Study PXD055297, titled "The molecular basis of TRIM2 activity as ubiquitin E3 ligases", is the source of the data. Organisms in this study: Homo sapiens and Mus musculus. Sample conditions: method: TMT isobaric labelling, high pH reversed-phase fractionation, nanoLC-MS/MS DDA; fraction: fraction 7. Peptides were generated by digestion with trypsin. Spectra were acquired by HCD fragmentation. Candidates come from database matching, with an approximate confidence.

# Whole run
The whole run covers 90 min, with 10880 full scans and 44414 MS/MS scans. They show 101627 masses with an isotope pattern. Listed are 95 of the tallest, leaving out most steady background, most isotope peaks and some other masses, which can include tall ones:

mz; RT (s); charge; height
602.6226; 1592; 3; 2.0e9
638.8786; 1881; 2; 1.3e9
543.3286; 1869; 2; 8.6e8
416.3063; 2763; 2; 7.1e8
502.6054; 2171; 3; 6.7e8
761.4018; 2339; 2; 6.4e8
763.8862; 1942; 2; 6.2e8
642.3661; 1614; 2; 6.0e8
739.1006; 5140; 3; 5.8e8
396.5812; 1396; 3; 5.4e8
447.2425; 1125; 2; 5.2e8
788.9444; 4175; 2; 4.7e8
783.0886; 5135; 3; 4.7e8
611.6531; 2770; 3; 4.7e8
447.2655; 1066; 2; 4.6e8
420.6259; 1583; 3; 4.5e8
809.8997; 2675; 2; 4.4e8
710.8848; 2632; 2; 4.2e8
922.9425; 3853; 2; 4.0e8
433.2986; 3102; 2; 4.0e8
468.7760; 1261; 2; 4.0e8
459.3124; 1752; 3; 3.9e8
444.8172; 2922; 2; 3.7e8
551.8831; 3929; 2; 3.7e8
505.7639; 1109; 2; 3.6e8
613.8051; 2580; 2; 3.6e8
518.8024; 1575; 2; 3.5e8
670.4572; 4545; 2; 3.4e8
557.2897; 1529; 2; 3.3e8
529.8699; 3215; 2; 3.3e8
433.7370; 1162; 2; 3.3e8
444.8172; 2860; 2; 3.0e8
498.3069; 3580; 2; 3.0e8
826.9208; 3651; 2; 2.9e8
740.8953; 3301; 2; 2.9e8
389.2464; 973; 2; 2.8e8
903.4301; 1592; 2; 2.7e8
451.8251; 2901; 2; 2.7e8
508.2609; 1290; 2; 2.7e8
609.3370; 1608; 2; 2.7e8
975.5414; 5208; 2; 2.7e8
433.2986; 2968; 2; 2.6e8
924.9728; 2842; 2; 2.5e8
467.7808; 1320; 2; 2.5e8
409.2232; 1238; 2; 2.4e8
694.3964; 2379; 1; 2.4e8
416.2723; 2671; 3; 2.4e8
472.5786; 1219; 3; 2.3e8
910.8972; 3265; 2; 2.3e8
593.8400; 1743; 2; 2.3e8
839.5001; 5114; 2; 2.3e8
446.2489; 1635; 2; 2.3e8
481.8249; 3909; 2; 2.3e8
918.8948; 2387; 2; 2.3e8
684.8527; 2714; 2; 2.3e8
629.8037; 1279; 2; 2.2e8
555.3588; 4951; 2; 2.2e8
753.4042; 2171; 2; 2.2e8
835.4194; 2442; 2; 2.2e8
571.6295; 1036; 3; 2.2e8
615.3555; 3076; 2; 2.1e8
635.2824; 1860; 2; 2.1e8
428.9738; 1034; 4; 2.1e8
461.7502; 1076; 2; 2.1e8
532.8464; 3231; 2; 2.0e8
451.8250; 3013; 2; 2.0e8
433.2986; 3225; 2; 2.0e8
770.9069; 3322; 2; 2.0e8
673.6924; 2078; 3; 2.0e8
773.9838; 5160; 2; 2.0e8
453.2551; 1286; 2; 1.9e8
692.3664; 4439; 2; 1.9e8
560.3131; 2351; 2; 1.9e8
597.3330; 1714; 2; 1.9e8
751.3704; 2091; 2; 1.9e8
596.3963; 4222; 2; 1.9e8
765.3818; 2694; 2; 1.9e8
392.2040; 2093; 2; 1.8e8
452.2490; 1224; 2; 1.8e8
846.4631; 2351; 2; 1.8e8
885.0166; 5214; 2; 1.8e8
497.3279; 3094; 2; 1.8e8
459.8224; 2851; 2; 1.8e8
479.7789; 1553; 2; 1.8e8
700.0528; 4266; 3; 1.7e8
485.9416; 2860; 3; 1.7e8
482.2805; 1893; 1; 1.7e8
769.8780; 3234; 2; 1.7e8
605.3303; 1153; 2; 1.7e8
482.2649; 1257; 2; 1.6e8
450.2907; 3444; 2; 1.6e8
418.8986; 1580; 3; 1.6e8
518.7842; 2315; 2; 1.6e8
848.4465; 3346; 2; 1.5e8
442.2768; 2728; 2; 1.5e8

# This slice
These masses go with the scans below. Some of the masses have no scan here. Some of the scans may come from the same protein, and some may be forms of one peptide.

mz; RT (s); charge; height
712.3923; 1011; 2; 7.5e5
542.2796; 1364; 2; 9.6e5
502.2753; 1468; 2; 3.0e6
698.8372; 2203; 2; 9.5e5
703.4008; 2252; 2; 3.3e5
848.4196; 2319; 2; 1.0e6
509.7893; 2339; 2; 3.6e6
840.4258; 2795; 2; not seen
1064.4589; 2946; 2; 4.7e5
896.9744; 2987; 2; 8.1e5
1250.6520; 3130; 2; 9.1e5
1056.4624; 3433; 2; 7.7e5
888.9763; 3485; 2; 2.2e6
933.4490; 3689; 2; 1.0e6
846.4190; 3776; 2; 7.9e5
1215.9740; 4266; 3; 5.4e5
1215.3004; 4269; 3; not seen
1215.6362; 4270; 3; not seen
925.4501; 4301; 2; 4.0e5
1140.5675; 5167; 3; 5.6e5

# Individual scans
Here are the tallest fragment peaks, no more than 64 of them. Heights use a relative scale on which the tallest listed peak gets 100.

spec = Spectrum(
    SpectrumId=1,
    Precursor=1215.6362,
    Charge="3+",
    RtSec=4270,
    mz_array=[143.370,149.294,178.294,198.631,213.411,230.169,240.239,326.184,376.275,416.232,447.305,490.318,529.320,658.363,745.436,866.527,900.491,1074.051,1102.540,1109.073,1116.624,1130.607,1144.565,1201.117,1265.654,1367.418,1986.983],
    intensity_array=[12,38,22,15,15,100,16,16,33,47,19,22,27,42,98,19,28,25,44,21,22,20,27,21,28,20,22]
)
Call: (tmt)-GEIEIESDAPMK(tmt)EQEAAIEIQEPSANK(tmt) via the M+1 peak, possible, 50%; (tmt)-GEIEIESDAPMK(tmt)EQ(deam)EAAIEIQEPSANK(tmt), unlikely, 35%
Either deamidation, or the instrument picked a heavier isotope.
Peak annotations (top candidate):
| m/z | ion |
|---|---|
| 230.17 | tag ion |
| 376.28 | y1+ |
| 416.23 | b2+ |
| 490.32 | y2+ |
| 529.32 | b3+ |
| 658.36 | b4+ |
| 745.44 | y5+ |
| 900.49 | b6+ |
| 1102.54 | b8+ |

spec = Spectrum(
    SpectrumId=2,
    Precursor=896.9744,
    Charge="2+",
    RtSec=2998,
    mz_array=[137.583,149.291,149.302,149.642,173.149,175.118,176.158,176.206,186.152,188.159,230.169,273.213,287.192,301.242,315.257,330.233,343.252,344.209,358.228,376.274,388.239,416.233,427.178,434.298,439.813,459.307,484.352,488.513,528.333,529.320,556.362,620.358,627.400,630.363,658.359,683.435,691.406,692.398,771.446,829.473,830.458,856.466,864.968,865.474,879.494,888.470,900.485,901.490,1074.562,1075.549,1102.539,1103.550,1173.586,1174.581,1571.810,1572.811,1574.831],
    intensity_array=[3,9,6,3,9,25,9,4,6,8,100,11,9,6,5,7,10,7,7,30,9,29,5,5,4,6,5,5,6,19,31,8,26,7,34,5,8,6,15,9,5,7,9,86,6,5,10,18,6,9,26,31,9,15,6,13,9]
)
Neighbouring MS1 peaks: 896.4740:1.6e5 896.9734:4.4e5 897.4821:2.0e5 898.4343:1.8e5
Call: (tmt)-GEIEIESDAPM(ox)K(tmt), confident, 99%
Peak annotations:
| m/z | ion |
|---|---|
| 230.17 | tag ion |
| 287.19 | b1+ |
| 376.27 | y1+ |
| 388.24 | a2+ |
| 416.23 | b2+ |
| 529.32 | b3+ |
| 556.36 | y3-CH4SO+ |
| 620.36 | y3+ |
| 627.40 | y4-CH4SO+ |
| 630.36 | a4+ |
| 658.36 | b4+ |
| 691.41 | y4+ |
| 771.45 | b5+ |
| 864.97 | prec-CH4SO++ |
| 888.47 | prec-NH3++ |
| 900.49 | b6+ |
| 1102.54 | b8+ |
| 1103.55 | b8+ isotope |
| 1173.59 | b9+ |

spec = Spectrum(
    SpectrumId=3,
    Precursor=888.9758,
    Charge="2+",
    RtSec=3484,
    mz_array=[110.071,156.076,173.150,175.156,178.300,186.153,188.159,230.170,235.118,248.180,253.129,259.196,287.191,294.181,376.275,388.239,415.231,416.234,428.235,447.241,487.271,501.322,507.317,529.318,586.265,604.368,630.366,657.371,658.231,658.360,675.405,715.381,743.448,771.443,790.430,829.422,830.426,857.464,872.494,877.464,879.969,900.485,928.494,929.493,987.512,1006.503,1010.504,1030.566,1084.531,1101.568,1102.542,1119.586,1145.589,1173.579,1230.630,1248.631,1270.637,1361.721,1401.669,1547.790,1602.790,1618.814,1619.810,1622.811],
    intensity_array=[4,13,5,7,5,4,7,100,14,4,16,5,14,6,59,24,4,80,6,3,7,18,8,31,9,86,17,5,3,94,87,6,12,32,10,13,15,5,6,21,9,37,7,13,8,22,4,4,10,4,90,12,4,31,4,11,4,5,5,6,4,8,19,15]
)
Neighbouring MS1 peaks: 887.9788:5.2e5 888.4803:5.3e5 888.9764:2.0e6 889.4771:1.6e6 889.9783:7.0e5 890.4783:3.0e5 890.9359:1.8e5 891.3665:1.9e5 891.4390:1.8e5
Relative to scan 2, this peptide measures about 16.00 Da lighter. Recurring here: scan 2's b2+, b3+, b4+, b5+, b6+, b8+, b9+ and y1+. Shifted by that mass: that scan's y3+ to 604.37, y4+ to 675.41.
Call: (tmt)-GEIEIESDAPMK(tmt), confident, 99%
Peak annotations:
| m/z | ion |
|---|---|
| 230.17 | tag ion |
| 259.20 | a1+ |
| 287.19 | b1+ |
| 376.28 | y1+ |
| 388.24 | a2+ |
| 416.23 | b2+ |
| 501.32 | a3+ |
| 507.32 | y2+ |
| 529.32 | b3+ |
| 604.37 | y3+ |
| 630.37 | a4+ |
| 658.36 | b4+ |
| 675.41 | y4+ |
| 743.45 | a5+ |
| 771.44 | b5+ |
| 790.43 | y5+ |
| 872.49 | a6+ |
| 877.46 | y6+ |
| 879.97 | prec-H2O++ |
| 900.49 | b6+ |
| 987.51 | b7+ |
| 1006.50 | y7+ |
| 1084.53 | b8-H2O+ |
| 1102.54 | b8+ |
| 1119.59 | y8+ |
| 1145.59 | a9+ |
| 1173.58 | b9+ |
| 1230.63 | y9-H2O+ |
| 1248.63 | y9+ |
| 1270.64 | b10+ |
| 1361.72 | y10+ |
| 1401.67 | b11+ |

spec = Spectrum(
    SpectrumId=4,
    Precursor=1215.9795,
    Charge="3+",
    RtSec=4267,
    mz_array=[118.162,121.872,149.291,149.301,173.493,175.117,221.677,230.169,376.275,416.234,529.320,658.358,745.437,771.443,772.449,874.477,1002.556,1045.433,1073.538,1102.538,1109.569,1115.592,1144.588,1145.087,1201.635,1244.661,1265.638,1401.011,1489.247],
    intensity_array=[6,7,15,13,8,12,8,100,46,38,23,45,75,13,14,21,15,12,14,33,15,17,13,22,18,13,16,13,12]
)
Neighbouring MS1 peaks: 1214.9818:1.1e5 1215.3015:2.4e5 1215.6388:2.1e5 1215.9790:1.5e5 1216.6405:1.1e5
Call: (tmt)-GEIEIESDAPMK(tmt)EQEAAIEIQEPSANK(tmt) via the M+2 peak, likely, 75%; (tmt)-GEIEIESDAPMK(tmt)EQ(deam)EAAIEIQEPSANK(tmt) via the M+1 peak, unlikely, 15%
Either deamidation, or the instrument picked a heavier isotope.
Peak annotations (top candidate):
| m/z | ion |
|---|---|
| 230.17 | tag ion |
| 376.28 | y1+ |
| 416.23 | b2+ |
| 529.32 | b3+ |
| 658.36 | b4+ |
| 745.44 | y5+ |
| 771.44 | b5+ |
| 772.45 | b5+ isotope |
| 874.48 | y6+ |
| 1102.54 | b8+ |
| 1244.66 | y9+ |

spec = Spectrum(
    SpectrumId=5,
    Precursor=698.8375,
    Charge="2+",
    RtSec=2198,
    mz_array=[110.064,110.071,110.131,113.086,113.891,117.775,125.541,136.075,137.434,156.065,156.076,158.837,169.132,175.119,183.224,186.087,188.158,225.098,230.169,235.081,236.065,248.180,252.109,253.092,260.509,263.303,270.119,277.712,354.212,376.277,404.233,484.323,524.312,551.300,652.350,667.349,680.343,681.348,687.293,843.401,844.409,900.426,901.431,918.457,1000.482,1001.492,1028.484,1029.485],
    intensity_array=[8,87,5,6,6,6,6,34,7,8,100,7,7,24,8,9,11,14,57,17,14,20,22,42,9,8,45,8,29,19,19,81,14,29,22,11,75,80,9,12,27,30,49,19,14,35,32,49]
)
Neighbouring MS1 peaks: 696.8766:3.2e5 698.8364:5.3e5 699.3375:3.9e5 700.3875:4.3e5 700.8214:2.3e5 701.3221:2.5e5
Call: (tmt)-SSFEYGQVNH, confident, 99%
Peak annotations:
| m/z | ion |
|---|---|
| 110.07 | Imm-H |
| 136.08 | Imm-Y |
| 156.08 | y1+ |
| 186.09 | int(GQ) |
| 230.17 | tag ion |
| 252.11 | y2-H2O+ |
| 253.09 | y2-NH3+ |
| 270.12 | y2+ |
| 404.23 | b2+ |
| 551.30 | b3+ |
| 652.35 | a4+ |
| 680.34 | b4+ |
| 843.40 | b5+ |
| 900.43 | b6+ |
| 1028.48 | b7+ |

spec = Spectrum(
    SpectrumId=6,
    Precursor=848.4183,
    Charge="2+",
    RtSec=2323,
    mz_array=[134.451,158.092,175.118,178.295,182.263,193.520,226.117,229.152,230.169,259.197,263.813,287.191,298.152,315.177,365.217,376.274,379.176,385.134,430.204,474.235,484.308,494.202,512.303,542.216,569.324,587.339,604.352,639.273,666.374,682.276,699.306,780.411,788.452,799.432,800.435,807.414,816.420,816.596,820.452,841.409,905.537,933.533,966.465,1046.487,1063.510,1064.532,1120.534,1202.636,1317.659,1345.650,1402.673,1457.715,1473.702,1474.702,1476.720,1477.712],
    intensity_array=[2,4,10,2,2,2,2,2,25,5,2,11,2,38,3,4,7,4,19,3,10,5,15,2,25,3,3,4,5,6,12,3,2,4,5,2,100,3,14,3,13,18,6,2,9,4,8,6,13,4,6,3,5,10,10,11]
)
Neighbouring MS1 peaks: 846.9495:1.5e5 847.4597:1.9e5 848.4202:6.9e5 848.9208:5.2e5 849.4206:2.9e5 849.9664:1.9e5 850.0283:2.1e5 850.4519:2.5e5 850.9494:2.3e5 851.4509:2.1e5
Call: (tmt)-GPQGPPGLPGDDGM(ox)R, confident, 99%
Peak annotations:
| m/z | ion |
|---|---|
| 158.09 | y1-NH3+ |
| 175.12 | y1+ |
| 230.17 | tag ion |
| 259.20 | a1+ |
| 287.19 | b1+ |
| 315.18 | y3-CH4SO+ |
| 365.22 | int(PPGL) |
| 379.18 | y3+ |
| 385.13 | int(PGDD) |
| 430.20 | y4-CH4SO+ |
| 484.31 | a3+ |
| 494.20 | y4+ |
| 512.30 | b3+ |
| 569.32 | b4+ |
| 666.37 | b5+ |
| 699.31 | y7-CH4SO+ |
| 816.42 | prec-CH4SO++ |
| 820.45 | b7+ |
| 905.54 | a8+ |
| 933.53 | b8+ |
| 966.47 | y10-CH4SO+ |
| 1063.51 | y11-CH4SO+ |
| 1120.53 | y12-CH4SO+ |
| 1202.64 | b11+ |
| 1317.66 | b12+ |
| 1345.65 | y14-CH4SO+ |
| 1457.72 | b14-CH4SO+ |

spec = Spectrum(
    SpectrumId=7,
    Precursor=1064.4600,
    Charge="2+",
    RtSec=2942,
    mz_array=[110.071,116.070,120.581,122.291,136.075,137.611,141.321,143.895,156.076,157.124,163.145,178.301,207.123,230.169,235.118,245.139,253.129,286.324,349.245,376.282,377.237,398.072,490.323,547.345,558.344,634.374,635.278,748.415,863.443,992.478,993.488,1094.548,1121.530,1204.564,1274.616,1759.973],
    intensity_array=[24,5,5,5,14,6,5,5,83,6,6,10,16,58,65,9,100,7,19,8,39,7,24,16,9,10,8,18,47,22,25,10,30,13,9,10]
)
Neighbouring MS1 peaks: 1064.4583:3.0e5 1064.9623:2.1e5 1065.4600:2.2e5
Call: (tmt)-FLGSNDEEM(ox)SYENNPH, confident, 99%
Peak annotations:
| m/z | ion |
|---|---|
| 110.07 | Imm-H |
| 136.08 | Imm-Y |
| 156.08 | y1+ |
| 230.17 | tag ion |
| 235.12 | y2-H2O+ |
| 253.13 | y2+ |
| 349.25 | a1+ |
| 377.24 | b1+ |
| 490.32 | b2+ |
| 547.35 | b3+ |
| 634.37 | b4+ |
| 748.42 | b5+ |
| 863.44 | b6+ |
| 992.48 | b7+ |
| 993.49 | b7+ isotope |
| 1121.53 | b8+ |
| 1204.56 | b9-CH4SO+ |

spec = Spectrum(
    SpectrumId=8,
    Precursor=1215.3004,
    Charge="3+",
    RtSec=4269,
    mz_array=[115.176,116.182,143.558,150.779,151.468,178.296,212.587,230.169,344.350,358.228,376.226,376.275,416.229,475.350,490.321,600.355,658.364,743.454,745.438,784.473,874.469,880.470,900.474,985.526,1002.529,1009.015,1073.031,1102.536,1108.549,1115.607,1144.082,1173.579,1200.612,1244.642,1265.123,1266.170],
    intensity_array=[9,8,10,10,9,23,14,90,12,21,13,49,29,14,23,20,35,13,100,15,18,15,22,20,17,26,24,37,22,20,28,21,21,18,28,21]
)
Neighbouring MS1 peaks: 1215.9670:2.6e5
Relative to scan 3, this peptide measures about 1866.94 Da heavier. The peaks in common include that scan's b2+, b4+, b6+, b8+, b9+ and y1+.
Call: (tmt)-GEIEIESDAPMK(tmt)EQEAAIEIQEPSANK(tmt), confident, 99%
Peak annotations:
| m/z | ion |
|---|---|
| 230.17 | tag ion |
| 376.28 | y1+ |
| 416.23 | b2+ |
| 490.32 | y2+ |
| 658.36 | b4+ |
| 745.44 | y5+ |
| 874.47 | y6+ |
| 900.47 | b6+ |
| 985.53 | y7-NH3+ |
| 1002.53 | y7+ |
| 1073.03 | b15++ |
| 1102.54 | b8+ |
| 1108.55 | b16++ |
| 1115.61 | y8+ |
| 1144.08 | b17++ |
| 1173.58 | b9+ |
| 1200.61 | b18++ |
| 1244.64 | y9+ |
| 1265.12 | b19++ |

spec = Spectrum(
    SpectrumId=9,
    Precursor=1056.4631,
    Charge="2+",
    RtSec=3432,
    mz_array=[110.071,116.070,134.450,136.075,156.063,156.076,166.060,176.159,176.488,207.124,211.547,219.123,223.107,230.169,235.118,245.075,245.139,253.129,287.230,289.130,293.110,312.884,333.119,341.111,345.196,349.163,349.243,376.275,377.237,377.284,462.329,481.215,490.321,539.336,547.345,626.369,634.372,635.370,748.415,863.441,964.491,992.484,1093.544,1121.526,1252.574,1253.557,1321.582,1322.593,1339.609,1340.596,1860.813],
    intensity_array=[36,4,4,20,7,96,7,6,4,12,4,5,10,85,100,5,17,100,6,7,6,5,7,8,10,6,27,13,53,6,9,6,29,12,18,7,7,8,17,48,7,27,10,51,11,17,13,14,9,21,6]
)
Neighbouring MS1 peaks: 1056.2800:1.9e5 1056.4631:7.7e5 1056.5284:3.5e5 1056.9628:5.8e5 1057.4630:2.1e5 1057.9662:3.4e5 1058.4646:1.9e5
Relative to scan 7, the neutral mass is about 15.99 Da lighter. Shared peaks include that scan's b3+, b4+, b5+, b6+, b7+, b8+, y1+ and y2+.
Call: (tmt)-FLGSNDEEMSYENNPH, confident, 99%
Peak annotations:
| m/z | ion |
|---|---|
| 110.07 | Imm-H |
| 136.08 | Imm-Y |
| 156.08 | y1+ |
| 230.17 | tag ion |
| 235.12 | y2-H2O+ |
| 245.08 | int(DE) |
| 253.13 | y2+ |
| 293.11 | int(YE) |
| 349.16 | y3-H2O+ |
| 349.24 | a1+ |
| 377.24 | b1+ |
| 462.33 | a2+ |
| 481.22 | y4+ |
| 490.32 | b2+ |
| 547.35 | b3+ |
| 634.37 | b4+ |
| 748.42 | b5+ |
| 863.44 | b6+ |
| 964.49 | a7+ |
| 992.48 | b7+ |
| 1121.53 | b8+ |
| 1252.57 | b9+ |
| 1321.58 | b10-H2O+ |
| 1322.59 | b10-H2O+ isotope |
| 1339.61 | b10+ |

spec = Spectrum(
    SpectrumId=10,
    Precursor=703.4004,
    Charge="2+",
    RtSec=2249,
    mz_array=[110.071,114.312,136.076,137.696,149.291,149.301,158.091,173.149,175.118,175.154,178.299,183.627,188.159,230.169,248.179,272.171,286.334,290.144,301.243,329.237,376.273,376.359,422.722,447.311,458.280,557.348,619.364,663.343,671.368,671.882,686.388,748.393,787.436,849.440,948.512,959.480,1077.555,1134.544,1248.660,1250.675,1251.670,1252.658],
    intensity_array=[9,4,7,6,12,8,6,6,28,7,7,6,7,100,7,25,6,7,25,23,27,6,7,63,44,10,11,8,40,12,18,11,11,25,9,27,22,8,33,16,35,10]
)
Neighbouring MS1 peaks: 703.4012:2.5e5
Call: (tmt)-VEVTEGDAK(tmt), confident, 99%
Peak annotations:
| m/z | ion |
|---|---|
| 230.17 | tag ion |
| 301.24 | a1+ |
| 329.24 | b1+ |
| 376.27 | y1+ |
| 447.31 | y2+ |
| 458.28 | b2+ |
| 557.35 | b3+ |
| 619.36 | y4+ |
| 748.39 | y5+ |
| 787.44 | b5+ |
| 849.44 | y6+ |
| 948.51 | y7+ |
| 959.48 | b7+ |
| 1077.56 | y8+ |

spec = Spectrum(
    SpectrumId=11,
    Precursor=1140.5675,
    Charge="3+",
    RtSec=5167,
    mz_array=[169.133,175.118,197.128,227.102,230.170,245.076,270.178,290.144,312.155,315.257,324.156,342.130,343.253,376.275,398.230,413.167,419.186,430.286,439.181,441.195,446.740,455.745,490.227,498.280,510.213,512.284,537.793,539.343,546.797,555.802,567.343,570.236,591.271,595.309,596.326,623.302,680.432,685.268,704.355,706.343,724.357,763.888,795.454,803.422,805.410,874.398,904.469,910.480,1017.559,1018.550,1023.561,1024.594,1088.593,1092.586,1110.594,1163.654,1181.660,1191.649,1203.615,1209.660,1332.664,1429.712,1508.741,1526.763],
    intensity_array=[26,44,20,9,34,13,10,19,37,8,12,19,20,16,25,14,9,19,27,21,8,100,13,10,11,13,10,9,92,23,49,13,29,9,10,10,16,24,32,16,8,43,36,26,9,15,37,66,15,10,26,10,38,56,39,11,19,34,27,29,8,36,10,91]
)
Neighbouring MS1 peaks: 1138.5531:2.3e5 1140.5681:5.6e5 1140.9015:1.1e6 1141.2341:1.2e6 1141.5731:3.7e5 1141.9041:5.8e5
Call: (tmt)-ISHLDDLSVPVDEEDPPEDALTVLTAEDR, confident, 99%
Peak annotations:
| m/z | ion |
|---|---|
| 169.13 | int(VP-CO) |
| 175.12 | y1+ |
| 197.13 | int(VP) |
| 227.10 | int(PE) |
| 230.17 | tag ion |
| 245.08 | int(DE) |
| 290.14 | y2+ |
| 312.16 | int(PVD) |
| 315.26 | a1+ |
| 324.16 | int(PPE) |
| 342.13 | int(EDP) |
| 343.25 | b1+ |
| 398.23 | b5++ |
| 413.17 | int(PEDA) |
| 419.19 | y3+ |
| 430.29 | b2+ |
| 439.18 | int(EDPP) |
| 441.20 | int(PVDE) |
| 446.74 | b6-H2O++ |
| 455.75 | b6++ |
| 490.23 | y4+ |
| 512.28 | b7++ |
| 539.34 | a3+ |
| 546.80 | b8-H2O++ |
| 555.80 | b8++ |
| 567.34 | b3+ |
| 570.24 | int(PVDEE) |
| 591.27 | y5+ |
| 596.33 | b9-H2O++ |
| 623.30 | int(PPEDAL) |
| 680.43 | b4+ |
| 685.27 | int(PVDEED) |
| 704.36 | y6+ |
| 763.89 | y14++ |
| 795.45 | b5+ |
| 803.42 | y7+ |
| 904.47 | y8+ |
| 910.48 | b6+ |
| 1017.56 | y9+ |
| 1023.56 | b7+ |
| 1088.59 | y10+ |
| 1092.59 | b8-H2O+ |
| 1110.59 | b8+ |
| 1191.65 | b9-H2O+ |
| 1203.62 | y11+ |
| 1209.66 | b9+ |
| 1332.66 | y12+ |
| 1429.71 | y13+ |
| 1508.74 | y14-H2O+ |
| 1526.76 | y14+ |

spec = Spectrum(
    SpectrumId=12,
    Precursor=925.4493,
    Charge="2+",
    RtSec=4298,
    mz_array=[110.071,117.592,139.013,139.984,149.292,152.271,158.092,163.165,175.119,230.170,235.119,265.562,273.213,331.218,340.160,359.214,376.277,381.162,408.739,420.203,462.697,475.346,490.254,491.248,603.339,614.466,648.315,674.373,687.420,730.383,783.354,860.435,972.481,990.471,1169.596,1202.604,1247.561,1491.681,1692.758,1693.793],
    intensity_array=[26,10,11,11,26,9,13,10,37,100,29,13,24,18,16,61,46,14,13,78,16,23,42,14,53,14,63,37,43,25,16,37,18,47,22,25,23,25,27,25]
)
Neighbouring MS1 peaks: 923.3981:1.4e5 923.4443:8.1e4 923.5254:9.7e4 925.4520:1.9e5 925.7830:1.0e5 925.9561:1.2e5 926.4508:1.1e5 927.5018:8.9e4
Call: (tmt)-EMLAADNLDIDNMR, confident, 99%
Peak annotations:
| m/z | ion |
|---|---|
| 158.09 | y1-NH3+ |
| 175.12 | y1+ |
| 230.17 | tag ion |
| 331.22 | a1+ |
| 359.21 | b1+ |
| 420.20 | y3+ |
| 490.25 | b2+ |
| 603.34 | b3+ |
| 648.32 | y5+ |
| 674.37 | b4+ |
| 860.44 | b6+ |
| 990.47 | y8+ |
| 1202.60 | b9+ |
| 1247.56 | y11+ |
| 1491.68 | y13+ |

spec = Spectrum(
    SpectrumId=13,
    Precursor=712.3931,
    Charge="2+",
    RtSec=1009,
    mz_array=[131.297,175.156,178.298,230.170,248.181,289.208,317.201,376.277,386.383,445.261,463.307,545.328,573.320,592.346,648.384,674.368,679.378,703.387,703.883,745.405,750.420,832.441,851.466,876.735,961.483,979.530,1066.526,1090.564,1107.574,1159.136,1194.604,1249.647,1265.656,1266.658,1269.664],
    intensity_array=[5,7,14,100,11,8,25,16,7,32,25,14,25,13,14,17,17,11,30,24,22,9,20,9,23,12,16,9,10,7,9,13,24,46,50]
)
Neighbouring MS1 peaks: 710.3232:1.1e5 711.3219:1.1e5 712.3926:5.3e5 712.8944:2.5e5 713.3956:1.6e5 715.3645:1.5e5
Call: (tmt)-SQQTASESK(tmt), confident, 99%
Peak annotations:
| m/z | ion |
|---|---|
| 230.17 | tag ion |
| 289.21 | a1+ |
| 317.20 | b1+ |
| 376.28 | y1+ |
| 445.26 | b2+ |
| 463.31 | y2+ |
| 545.33 | a3+ |
| 573.32 | b3+ |
| 592.35 | y3+ |
| 674.37 | b4+ |
| 679.38 | y4+ |
| 703.39 | prec-H2O++ |
| 703.88 | prec-NH3++ |
| 745.41 | b5+ |
| 750.42 | y5+ |
| 832.44 | b6+ |
| 851.47 | y6+ |
| 961.48 | b7+ |
| 979.53 | y7+ |
| 1090.56 | y8-NH3+ |
| 1107.57 | y8+ |

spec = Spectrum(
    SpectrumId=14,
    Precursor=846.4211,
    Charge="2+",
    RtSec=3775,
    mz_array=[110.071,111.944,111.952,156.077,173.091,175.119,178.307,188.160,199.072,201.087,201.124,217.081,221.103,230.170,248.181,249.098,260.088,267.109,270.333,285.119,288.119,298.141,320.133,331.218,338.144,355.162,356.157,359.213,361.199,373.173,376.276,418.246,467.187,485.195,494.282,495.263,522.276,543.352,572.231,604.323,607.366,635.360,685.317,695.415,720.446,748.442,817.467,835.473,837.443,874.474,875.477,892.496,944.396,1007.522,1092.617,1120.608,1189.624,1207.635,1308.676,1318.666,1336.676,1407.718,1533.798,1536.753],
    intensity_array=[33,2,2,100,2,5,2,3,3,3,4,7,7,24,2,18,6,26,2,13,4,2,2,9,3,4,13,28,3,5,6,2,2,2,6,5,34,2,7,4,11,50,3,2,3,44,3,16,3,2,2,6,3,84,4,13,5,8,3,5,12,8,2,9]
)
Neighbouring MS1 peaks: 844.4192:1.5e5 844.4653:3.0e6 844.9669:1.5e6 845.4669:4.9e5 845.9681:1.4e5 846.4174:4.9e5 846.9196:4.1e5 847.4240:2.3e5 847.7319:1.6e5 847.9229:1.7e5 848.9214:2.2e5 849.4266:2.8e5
Call: (tmt)-EYLLSGDISEAEH, confident, 99%
Peak annotations:
| m/z | ion |
|---|---|
| 110.07 | Imm-H |
| 156.08 | y1+ |
| 173.09 | int(EA-CO) |
| 199.07 | int(SE-H2O) |
| 201.09 | int(EA) |
| 201.12 | int(LS) |
| 217.08 | int(SE) |
| 230.17 | tag ion |
| 260.09 | int(SGD) |
| 267.11 | y2-H2O+ |
| 285.12 | y2+ |
| 288.12 | int(SEA) |
| 331.22 | a1+ |
| 338.14 | y3-H2O+ |
| 356.16 | y3+ |
| 359.21 | b1+ |
| 373.17 | int(LSGD) |
| 467.19 | y4-H2O+ |
| 485.20 | y4+ |
| 494.28 | a2+ |
| 522.28 | b2+ |
| 572.23 | y5+ |
| 607.37 | a3+ |
| 635.36 | b3+ |
| 685.32 | y6+ |
| 720.45 | a4+ |
| 748.44 | b4+ |
| 817.47 | b5-H2O+ |
| 835.47 | b5+ |
| 892.50 | b6+ |
| 944.40 | y9+ |
| 1007.52 | b7+ |
| 1092.62 | a8+ |
| 1120.61 | b8+ |
| 1189.62 | b9-H2O+ |
| 1207.64 | b9+ |
| 1318.67 | b10-H2O+ |
| 1336.68 | b10+ |
| 1407.72 | b11+ |
| 1536.75 | b12+ |

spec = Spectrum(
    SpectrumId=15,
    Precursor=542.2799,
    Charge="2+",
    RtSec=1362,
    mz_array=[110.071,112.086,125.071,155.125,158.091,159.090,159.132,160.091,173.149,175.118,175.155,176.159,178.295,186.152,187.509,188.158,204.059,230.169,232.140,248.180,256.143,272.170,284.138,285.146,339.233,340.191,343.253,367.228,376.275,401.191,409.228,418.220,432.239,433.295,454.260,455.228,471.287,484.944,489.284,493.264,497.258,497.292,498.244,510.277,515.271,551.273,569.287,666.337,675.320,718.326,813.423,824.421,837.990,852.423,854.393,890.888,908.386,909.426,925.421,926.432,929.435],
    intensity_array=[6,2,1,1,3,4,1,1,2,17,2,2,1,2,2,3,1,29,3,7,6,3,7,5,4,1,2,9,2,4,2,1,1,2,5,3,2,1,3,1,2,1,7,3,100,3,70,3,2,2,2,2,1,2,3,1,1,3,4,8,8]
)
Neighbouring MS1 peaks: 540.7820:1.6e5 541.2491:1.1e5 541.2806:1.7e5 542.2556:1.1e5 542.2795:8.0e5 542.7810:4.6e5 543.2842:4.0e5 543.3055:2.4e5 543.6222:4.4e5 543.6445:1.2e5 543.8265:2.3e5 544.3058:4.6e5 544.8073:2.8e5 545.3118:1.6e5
Call: (tmt)-HSDPWGR, confident, 98%
Peak annotations:
| m/z | ion |
|---|---|
| 110.07 | Imm-H |
| 112.09 | Imm-R-NH3 |
| 158.09 | y1-NH3+ |
| 159.09 | Imm-W |
| 175.12 | y1+ |
| 230.17 | tag ion |
| 232.14 | y2+ |
| 256.14 | int(PW-CO) |
| 284.14 | int(PW) |
| 339.23 | a1+ |
| 367.23 | b1+ |
| 401.19 | y3-NH3+ |
| 418.22 | y3+ |
| 454.26 | b2+ |
| 455.23 | b6++ |
| 497.26 | y4-H2O+ |
| 498.24 | y4-NH3+ |
| 515.27 | y4+ |
| 551.27 | b3-H2O+ |
| 569.29 | b3+ |
| 666.34 | b4+ |
| 824.42 | a5+ |
| 852.42 | b5+ |
| 909.43 | b6+ |

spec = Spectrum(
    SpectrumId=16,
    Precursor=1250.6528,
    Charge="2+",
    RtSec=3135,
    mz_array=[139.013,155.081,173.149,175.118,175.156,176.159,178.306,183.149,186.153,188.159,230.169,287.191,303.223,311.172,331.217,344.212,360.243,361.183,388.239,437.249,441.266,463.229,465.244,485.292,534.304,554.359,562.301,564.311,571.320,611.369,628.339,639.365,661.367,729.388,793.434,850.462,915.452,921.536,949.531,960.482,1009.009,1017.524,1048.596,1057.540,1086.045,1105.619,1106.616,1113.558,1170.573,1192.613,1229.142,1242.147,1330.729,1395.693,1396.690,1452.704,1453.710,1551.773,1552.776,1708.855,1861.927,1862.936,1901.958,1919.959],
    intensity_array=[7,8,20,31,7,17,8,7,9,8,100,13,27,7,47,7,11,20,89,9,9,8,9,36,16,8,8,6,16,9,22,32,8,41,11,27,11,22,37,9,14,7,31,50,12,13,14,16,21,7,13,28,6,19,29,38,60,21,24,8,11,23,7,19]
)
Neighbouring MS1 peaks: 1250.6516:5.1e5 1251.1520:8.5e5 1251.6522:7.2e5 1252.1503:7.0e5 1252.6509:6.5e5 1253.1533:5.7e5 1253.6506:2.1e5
Call: (tmt)-TGPPGPGGVVGPQGPTGETGPIGER, confident, 99%
Peak annotations:
| m/z | ion |
|---|---|
| 155.08 | int(GP) |
| 175.12 | y1+ |
| 230.17 | tag ion |
| 303.22 | a1+ |
| 311.17 | int(PGGV) |
| 331.22 | b1+ |
| 360.24 | a2+ |
| 361.18 | y3+ |
| 388.24 | b2+ |
| 463.23 | int(PPGPGG) |
| 465.24 | int(PGPGGV) |
| 485.29 | b3+ |
| 571.32 | y5+ |
| 611.37 | a5+ |
| 628.34 | y6+ |
| 639.37 | b5+ |
| 729.39 | y7+ |
| 793.43 | b7+ |
| 850.46 | b8+ |
| 915.45 | y9+ |
| 921.54 | a9+ |
| 949.53 | b9+ |
| 1048.60 | b10+ |
| 1105.62 | b11+ |
| 1106.62 | b11+ isotope |
| 1113.56 | y11+ |
| 1170.57 | y12+ |
| 1242.15 | prec-NH3++ |
| 1330.73 | b13+ |
| 1395.69 | y14+ |
| 1396.69 | y14+ isotope |
| 1452.70 | y15+ |
| 1453.71 | y15+ isotope |
| 1551.77 | y16+ |
| 1552.78 | y16+ isotope |
| 1861.93 | y20+ |
| 1862.94 | y20+ isotope |

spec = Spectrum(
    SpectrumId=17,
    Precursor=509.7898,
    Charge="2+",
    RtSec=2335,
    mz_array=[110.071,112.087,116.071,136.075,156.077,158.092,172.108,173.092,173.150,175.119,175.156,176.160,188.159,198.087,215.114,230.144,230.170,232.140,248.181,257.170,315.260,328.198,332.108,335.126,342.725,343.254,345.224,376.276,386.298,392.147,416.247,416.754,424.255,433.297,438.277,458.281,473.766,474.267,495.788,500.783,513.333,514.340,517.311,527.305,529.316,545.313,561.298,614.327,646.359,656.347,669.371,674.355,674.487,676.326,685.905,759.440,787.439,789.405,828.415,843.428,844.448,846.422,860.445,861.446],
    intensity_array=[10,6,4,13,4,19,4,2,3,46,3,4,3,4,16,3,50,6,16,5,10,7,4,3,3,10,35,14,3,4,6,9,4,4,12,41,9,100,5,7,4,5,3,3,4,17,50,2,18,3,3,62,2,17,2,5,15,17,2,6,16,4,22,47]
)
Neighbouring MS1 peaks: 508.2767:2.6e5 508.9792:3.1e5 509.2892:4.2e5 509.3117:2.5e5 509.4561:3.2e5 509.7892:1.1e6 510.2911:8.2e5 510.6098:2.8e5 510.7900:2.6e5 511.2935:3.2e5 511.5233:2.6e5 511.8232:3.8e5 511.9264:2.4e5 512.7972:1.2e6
Call: (tmt)-LDSELGR, confident, 99%
Peak annotations:
| m/z | ion |
|---|---|
| 112.09 | Imm-R-NH3 |
| 158.09 | y1-NH3+ |
| 175.12 | y1+ |
| 215.11 | y2-NH3+ |
| 230.17 | tag ion |
| 232.14 | y2+ |
| 315.26 | a1+ |
| 328.20 | y3-NH3+ |
| 332.11 | int(DSE) |
| 343.25 | b1+ |
| 345.22 | y3+ |
| 458.28 | b2+ |
| 474.27 | y4+ |
| 500.78 | prec-H2O++ |
| 527.31 | b3-H2O+ |
| 545.31 | b3+ |
| 561.30 | y5+ |
| 646.36 | a4+ |
| 656.35 | b4-H2O+ |
| 674.36 | b4+ |
| 676.33 | y6+ |
| 759.44 | a5+ |
| 787.44 | b5+ |

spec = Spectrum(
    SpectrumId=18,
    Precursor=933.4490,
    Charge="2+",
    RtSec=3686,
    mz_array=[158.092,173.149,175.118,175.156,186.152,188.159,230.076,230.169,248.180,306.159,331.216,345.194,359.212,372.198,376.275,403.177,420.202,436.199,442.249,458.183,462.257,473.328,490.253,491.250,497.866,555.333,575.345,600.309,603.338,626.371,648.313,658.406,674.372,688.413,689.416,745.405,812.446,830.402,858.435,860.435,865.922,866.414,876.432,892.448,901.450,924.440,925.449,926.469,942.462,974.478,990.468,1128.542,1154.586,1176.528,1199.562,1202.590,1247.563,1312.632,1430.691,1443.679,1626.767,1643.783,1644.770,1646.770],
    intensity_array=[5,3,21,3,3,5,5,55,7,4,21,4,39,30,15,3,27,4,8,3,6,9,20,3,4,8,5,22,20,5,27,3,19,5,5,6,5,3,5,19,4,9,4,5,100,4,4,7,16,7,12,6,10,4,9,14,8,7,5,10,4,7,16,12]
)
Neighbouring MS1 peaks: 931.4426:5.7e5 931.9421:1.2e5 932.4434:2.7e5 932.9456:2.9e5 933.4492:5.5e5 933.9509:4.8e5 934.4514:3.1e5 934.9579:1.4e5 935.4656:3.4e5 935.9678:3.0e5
Relative to scan 12, this peptide measures about 16.00 Da heavier. Shared peaks include that scan's b1+, b2+, b3+, b4+, b6+, b9+ and y1+. Shifted by that mass: that scan's y3+ to 436.20.
Call: (tmt)-EMLAADNLDIDNM(ox)R, probable, 95%
Peak annotations:
| m/z | ion |
|---|---|
| 158.09 | y1-NH3+ |
| 175.12 | y1+ |
| 230.17 | tag ion |
| 331.22 | a1+ |
| 359.21 | b1+ |
| 372.20 | y3-CH4SO+ |
| 436.20 | y3+ |
| 458.18 | int(DNLD) |
| 462.26 | a2+ |
| 490.25 | b2+ |
| 575.35 | a3+ |
| 600.31 | y5-CH4SO+ |
| 603.34 | b3+ |
| 674.37 | b4+ |
| 745.41 | b5+ |
| 860.44 | b6+ |
| 901.45 | prec-CH4SO++ |
| 924.44 | prec-H2O++ |
| 942.46 | y8-CH4SO+ |
| 974.48 | b7+ |
| 1199.56 | y11-CH4SO+ |
| 1202.59 | b9+ |
| 1430.69 | b11+ |
| 1443.68 | y13-CH4SO+ |

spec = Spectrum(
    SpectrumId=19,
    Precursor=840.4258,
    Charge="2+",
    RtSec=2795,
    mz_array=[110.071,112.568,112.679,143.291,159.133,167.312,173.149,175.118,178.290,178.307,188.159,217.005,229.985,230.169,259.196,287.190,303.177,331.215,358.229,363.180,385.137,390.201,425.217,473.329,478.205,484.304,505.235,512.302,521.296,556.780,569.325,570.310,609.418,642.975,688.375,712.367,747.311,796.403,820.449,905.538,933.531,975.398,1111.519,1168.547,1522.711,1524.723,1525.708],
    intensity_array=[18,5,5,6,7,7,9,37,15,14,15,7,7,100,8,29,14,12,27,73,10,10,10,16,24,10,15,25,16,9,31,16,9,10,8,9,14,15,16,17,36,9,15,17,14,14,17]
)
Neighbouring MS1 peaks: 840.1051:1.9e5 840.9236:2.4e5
Compared with scan 6, the neutral mass is about 15.99 Da lighter. Recurring here: that scan's b1+, b3+, b4+, b7+, b8+ and y1+. Moved by the same mass: that scan's y4+ to 478.21.
Call: (tmt)-GPQGPPGLPGDDGMR, probable, 90%
Peak annotations:
| m/z | ion |
|---|---|
| 175.12 | y1+ |
| 230.17 | tag ion |
| 259.20 | a1+ |
| 287.19 | b1+ |
| 363.18 | y3+ |
| 385.14 | int(PGDD) |
| 478.21 | y4+ |
| 484.30 | a3+ |
| 512.30 | b3+ |
| 569.33 | b4+ |
| 747.31 | y7+ |
| 820.45 | b7+ |
| 905.54 | a8+ |
| 933.53 | b8+ |
| 1111.52 | y11+ |
| 1168.55 | y12+ |

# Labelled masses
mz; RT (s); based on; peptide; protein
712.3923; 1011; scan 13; (tmt)-SQQTASESK(tmt); Phf3
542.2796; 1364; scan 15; (tmt)-HSDPWGR; Phf3
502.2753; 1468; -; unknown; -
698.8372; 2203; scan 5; (tmt)-SSFEYGQVNH; Tubgcp2
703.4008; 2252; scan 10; (tmt)-VEVTEGDAK(tmt); Phf3
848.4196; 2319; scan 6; (tmt)-GPQGPPGLPGDDGM(ox)R; Col11a1
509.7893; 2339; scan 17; (tmt)-LDSELGR; Tubgcp2
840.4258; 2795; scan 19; (tmt)-GPQGPPGLPGDDGMR; Col11a1
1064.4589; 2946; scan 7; (tmt)-FLGSNDEEM(ox)SYENNPH; Col11a1
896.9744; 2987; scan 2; (tmt)-GEIEIESDAPM(ox)K(tmt); Phf3
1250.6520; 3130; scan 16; (tmt)-TGPPGPGGVVGPQGPTGETGPIGER; Col11a1
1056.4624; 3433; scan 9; (tmt)-FLGSNDEEMSYENNPH; Col11a1
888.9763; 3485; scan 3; (tmt)-GEIEIESDAPMK(tmt); Phf3
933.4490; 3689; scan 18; (tmt)-EMLAADNLDIDNM(ox)R; Pus7
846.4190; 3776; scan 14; (tmt)-EYLLSGDISEAEH; Pdcd4
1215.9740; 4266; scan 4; (tmt)-GEIEIESDAPMK(tmt)EQEAAIEIQEPSANK(tmt) via the M+2 peak (uncertain); Phf3
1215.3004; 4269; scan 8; (tmt)-GEIEIESDAPMK(tmt)EQEAAIEIQEPSANK(tmt); Phf3
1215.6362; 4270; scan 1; (tmt)-GEIEIESDAPMK(tmt)EQEAAIEIQEPSANK(tmt) via the M+1 peak (uncertain); Phf3
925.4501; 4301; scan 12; (tmt)-EMLAADNLDIDNMR; Pus7
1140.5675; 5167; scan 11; (tmt)-ISHLDDLSVPVDEEDPPEDALTVLTAEDR; Pus7

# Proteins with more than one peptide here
- Scans 1, 2, 3, 4, 8, 10, 13 and 15: 5 peptides of PHD finger protein 3 (Phf3, B2RQG2). These scans cover residues 1036-1062, 1491-1499, 1644-1652 and 1881-1887 of its 2025 residues.
- Scans 5 and 17: 2 peptides of Gamma-tubulin complex component 2 (Tubgcp2, Q921G8). These scans cover residues 281-290 and 771-777 of its 905 residues.
- Scans 6, 7, 9, 16 and 19: 3 peptides of Collagen alpha-1(XI) chain (Col11a1, Q61245). These scans cover residues 617-631, 958-982 and 1732-1747 of its 1804 residues.
- Scans 11, 12 and 18: 2 peptides of Pseudouridylate synthase 7 homolog (Pus7, Q91VU7). These scans cover residues 147-175 and 548-561 of its 660 residues.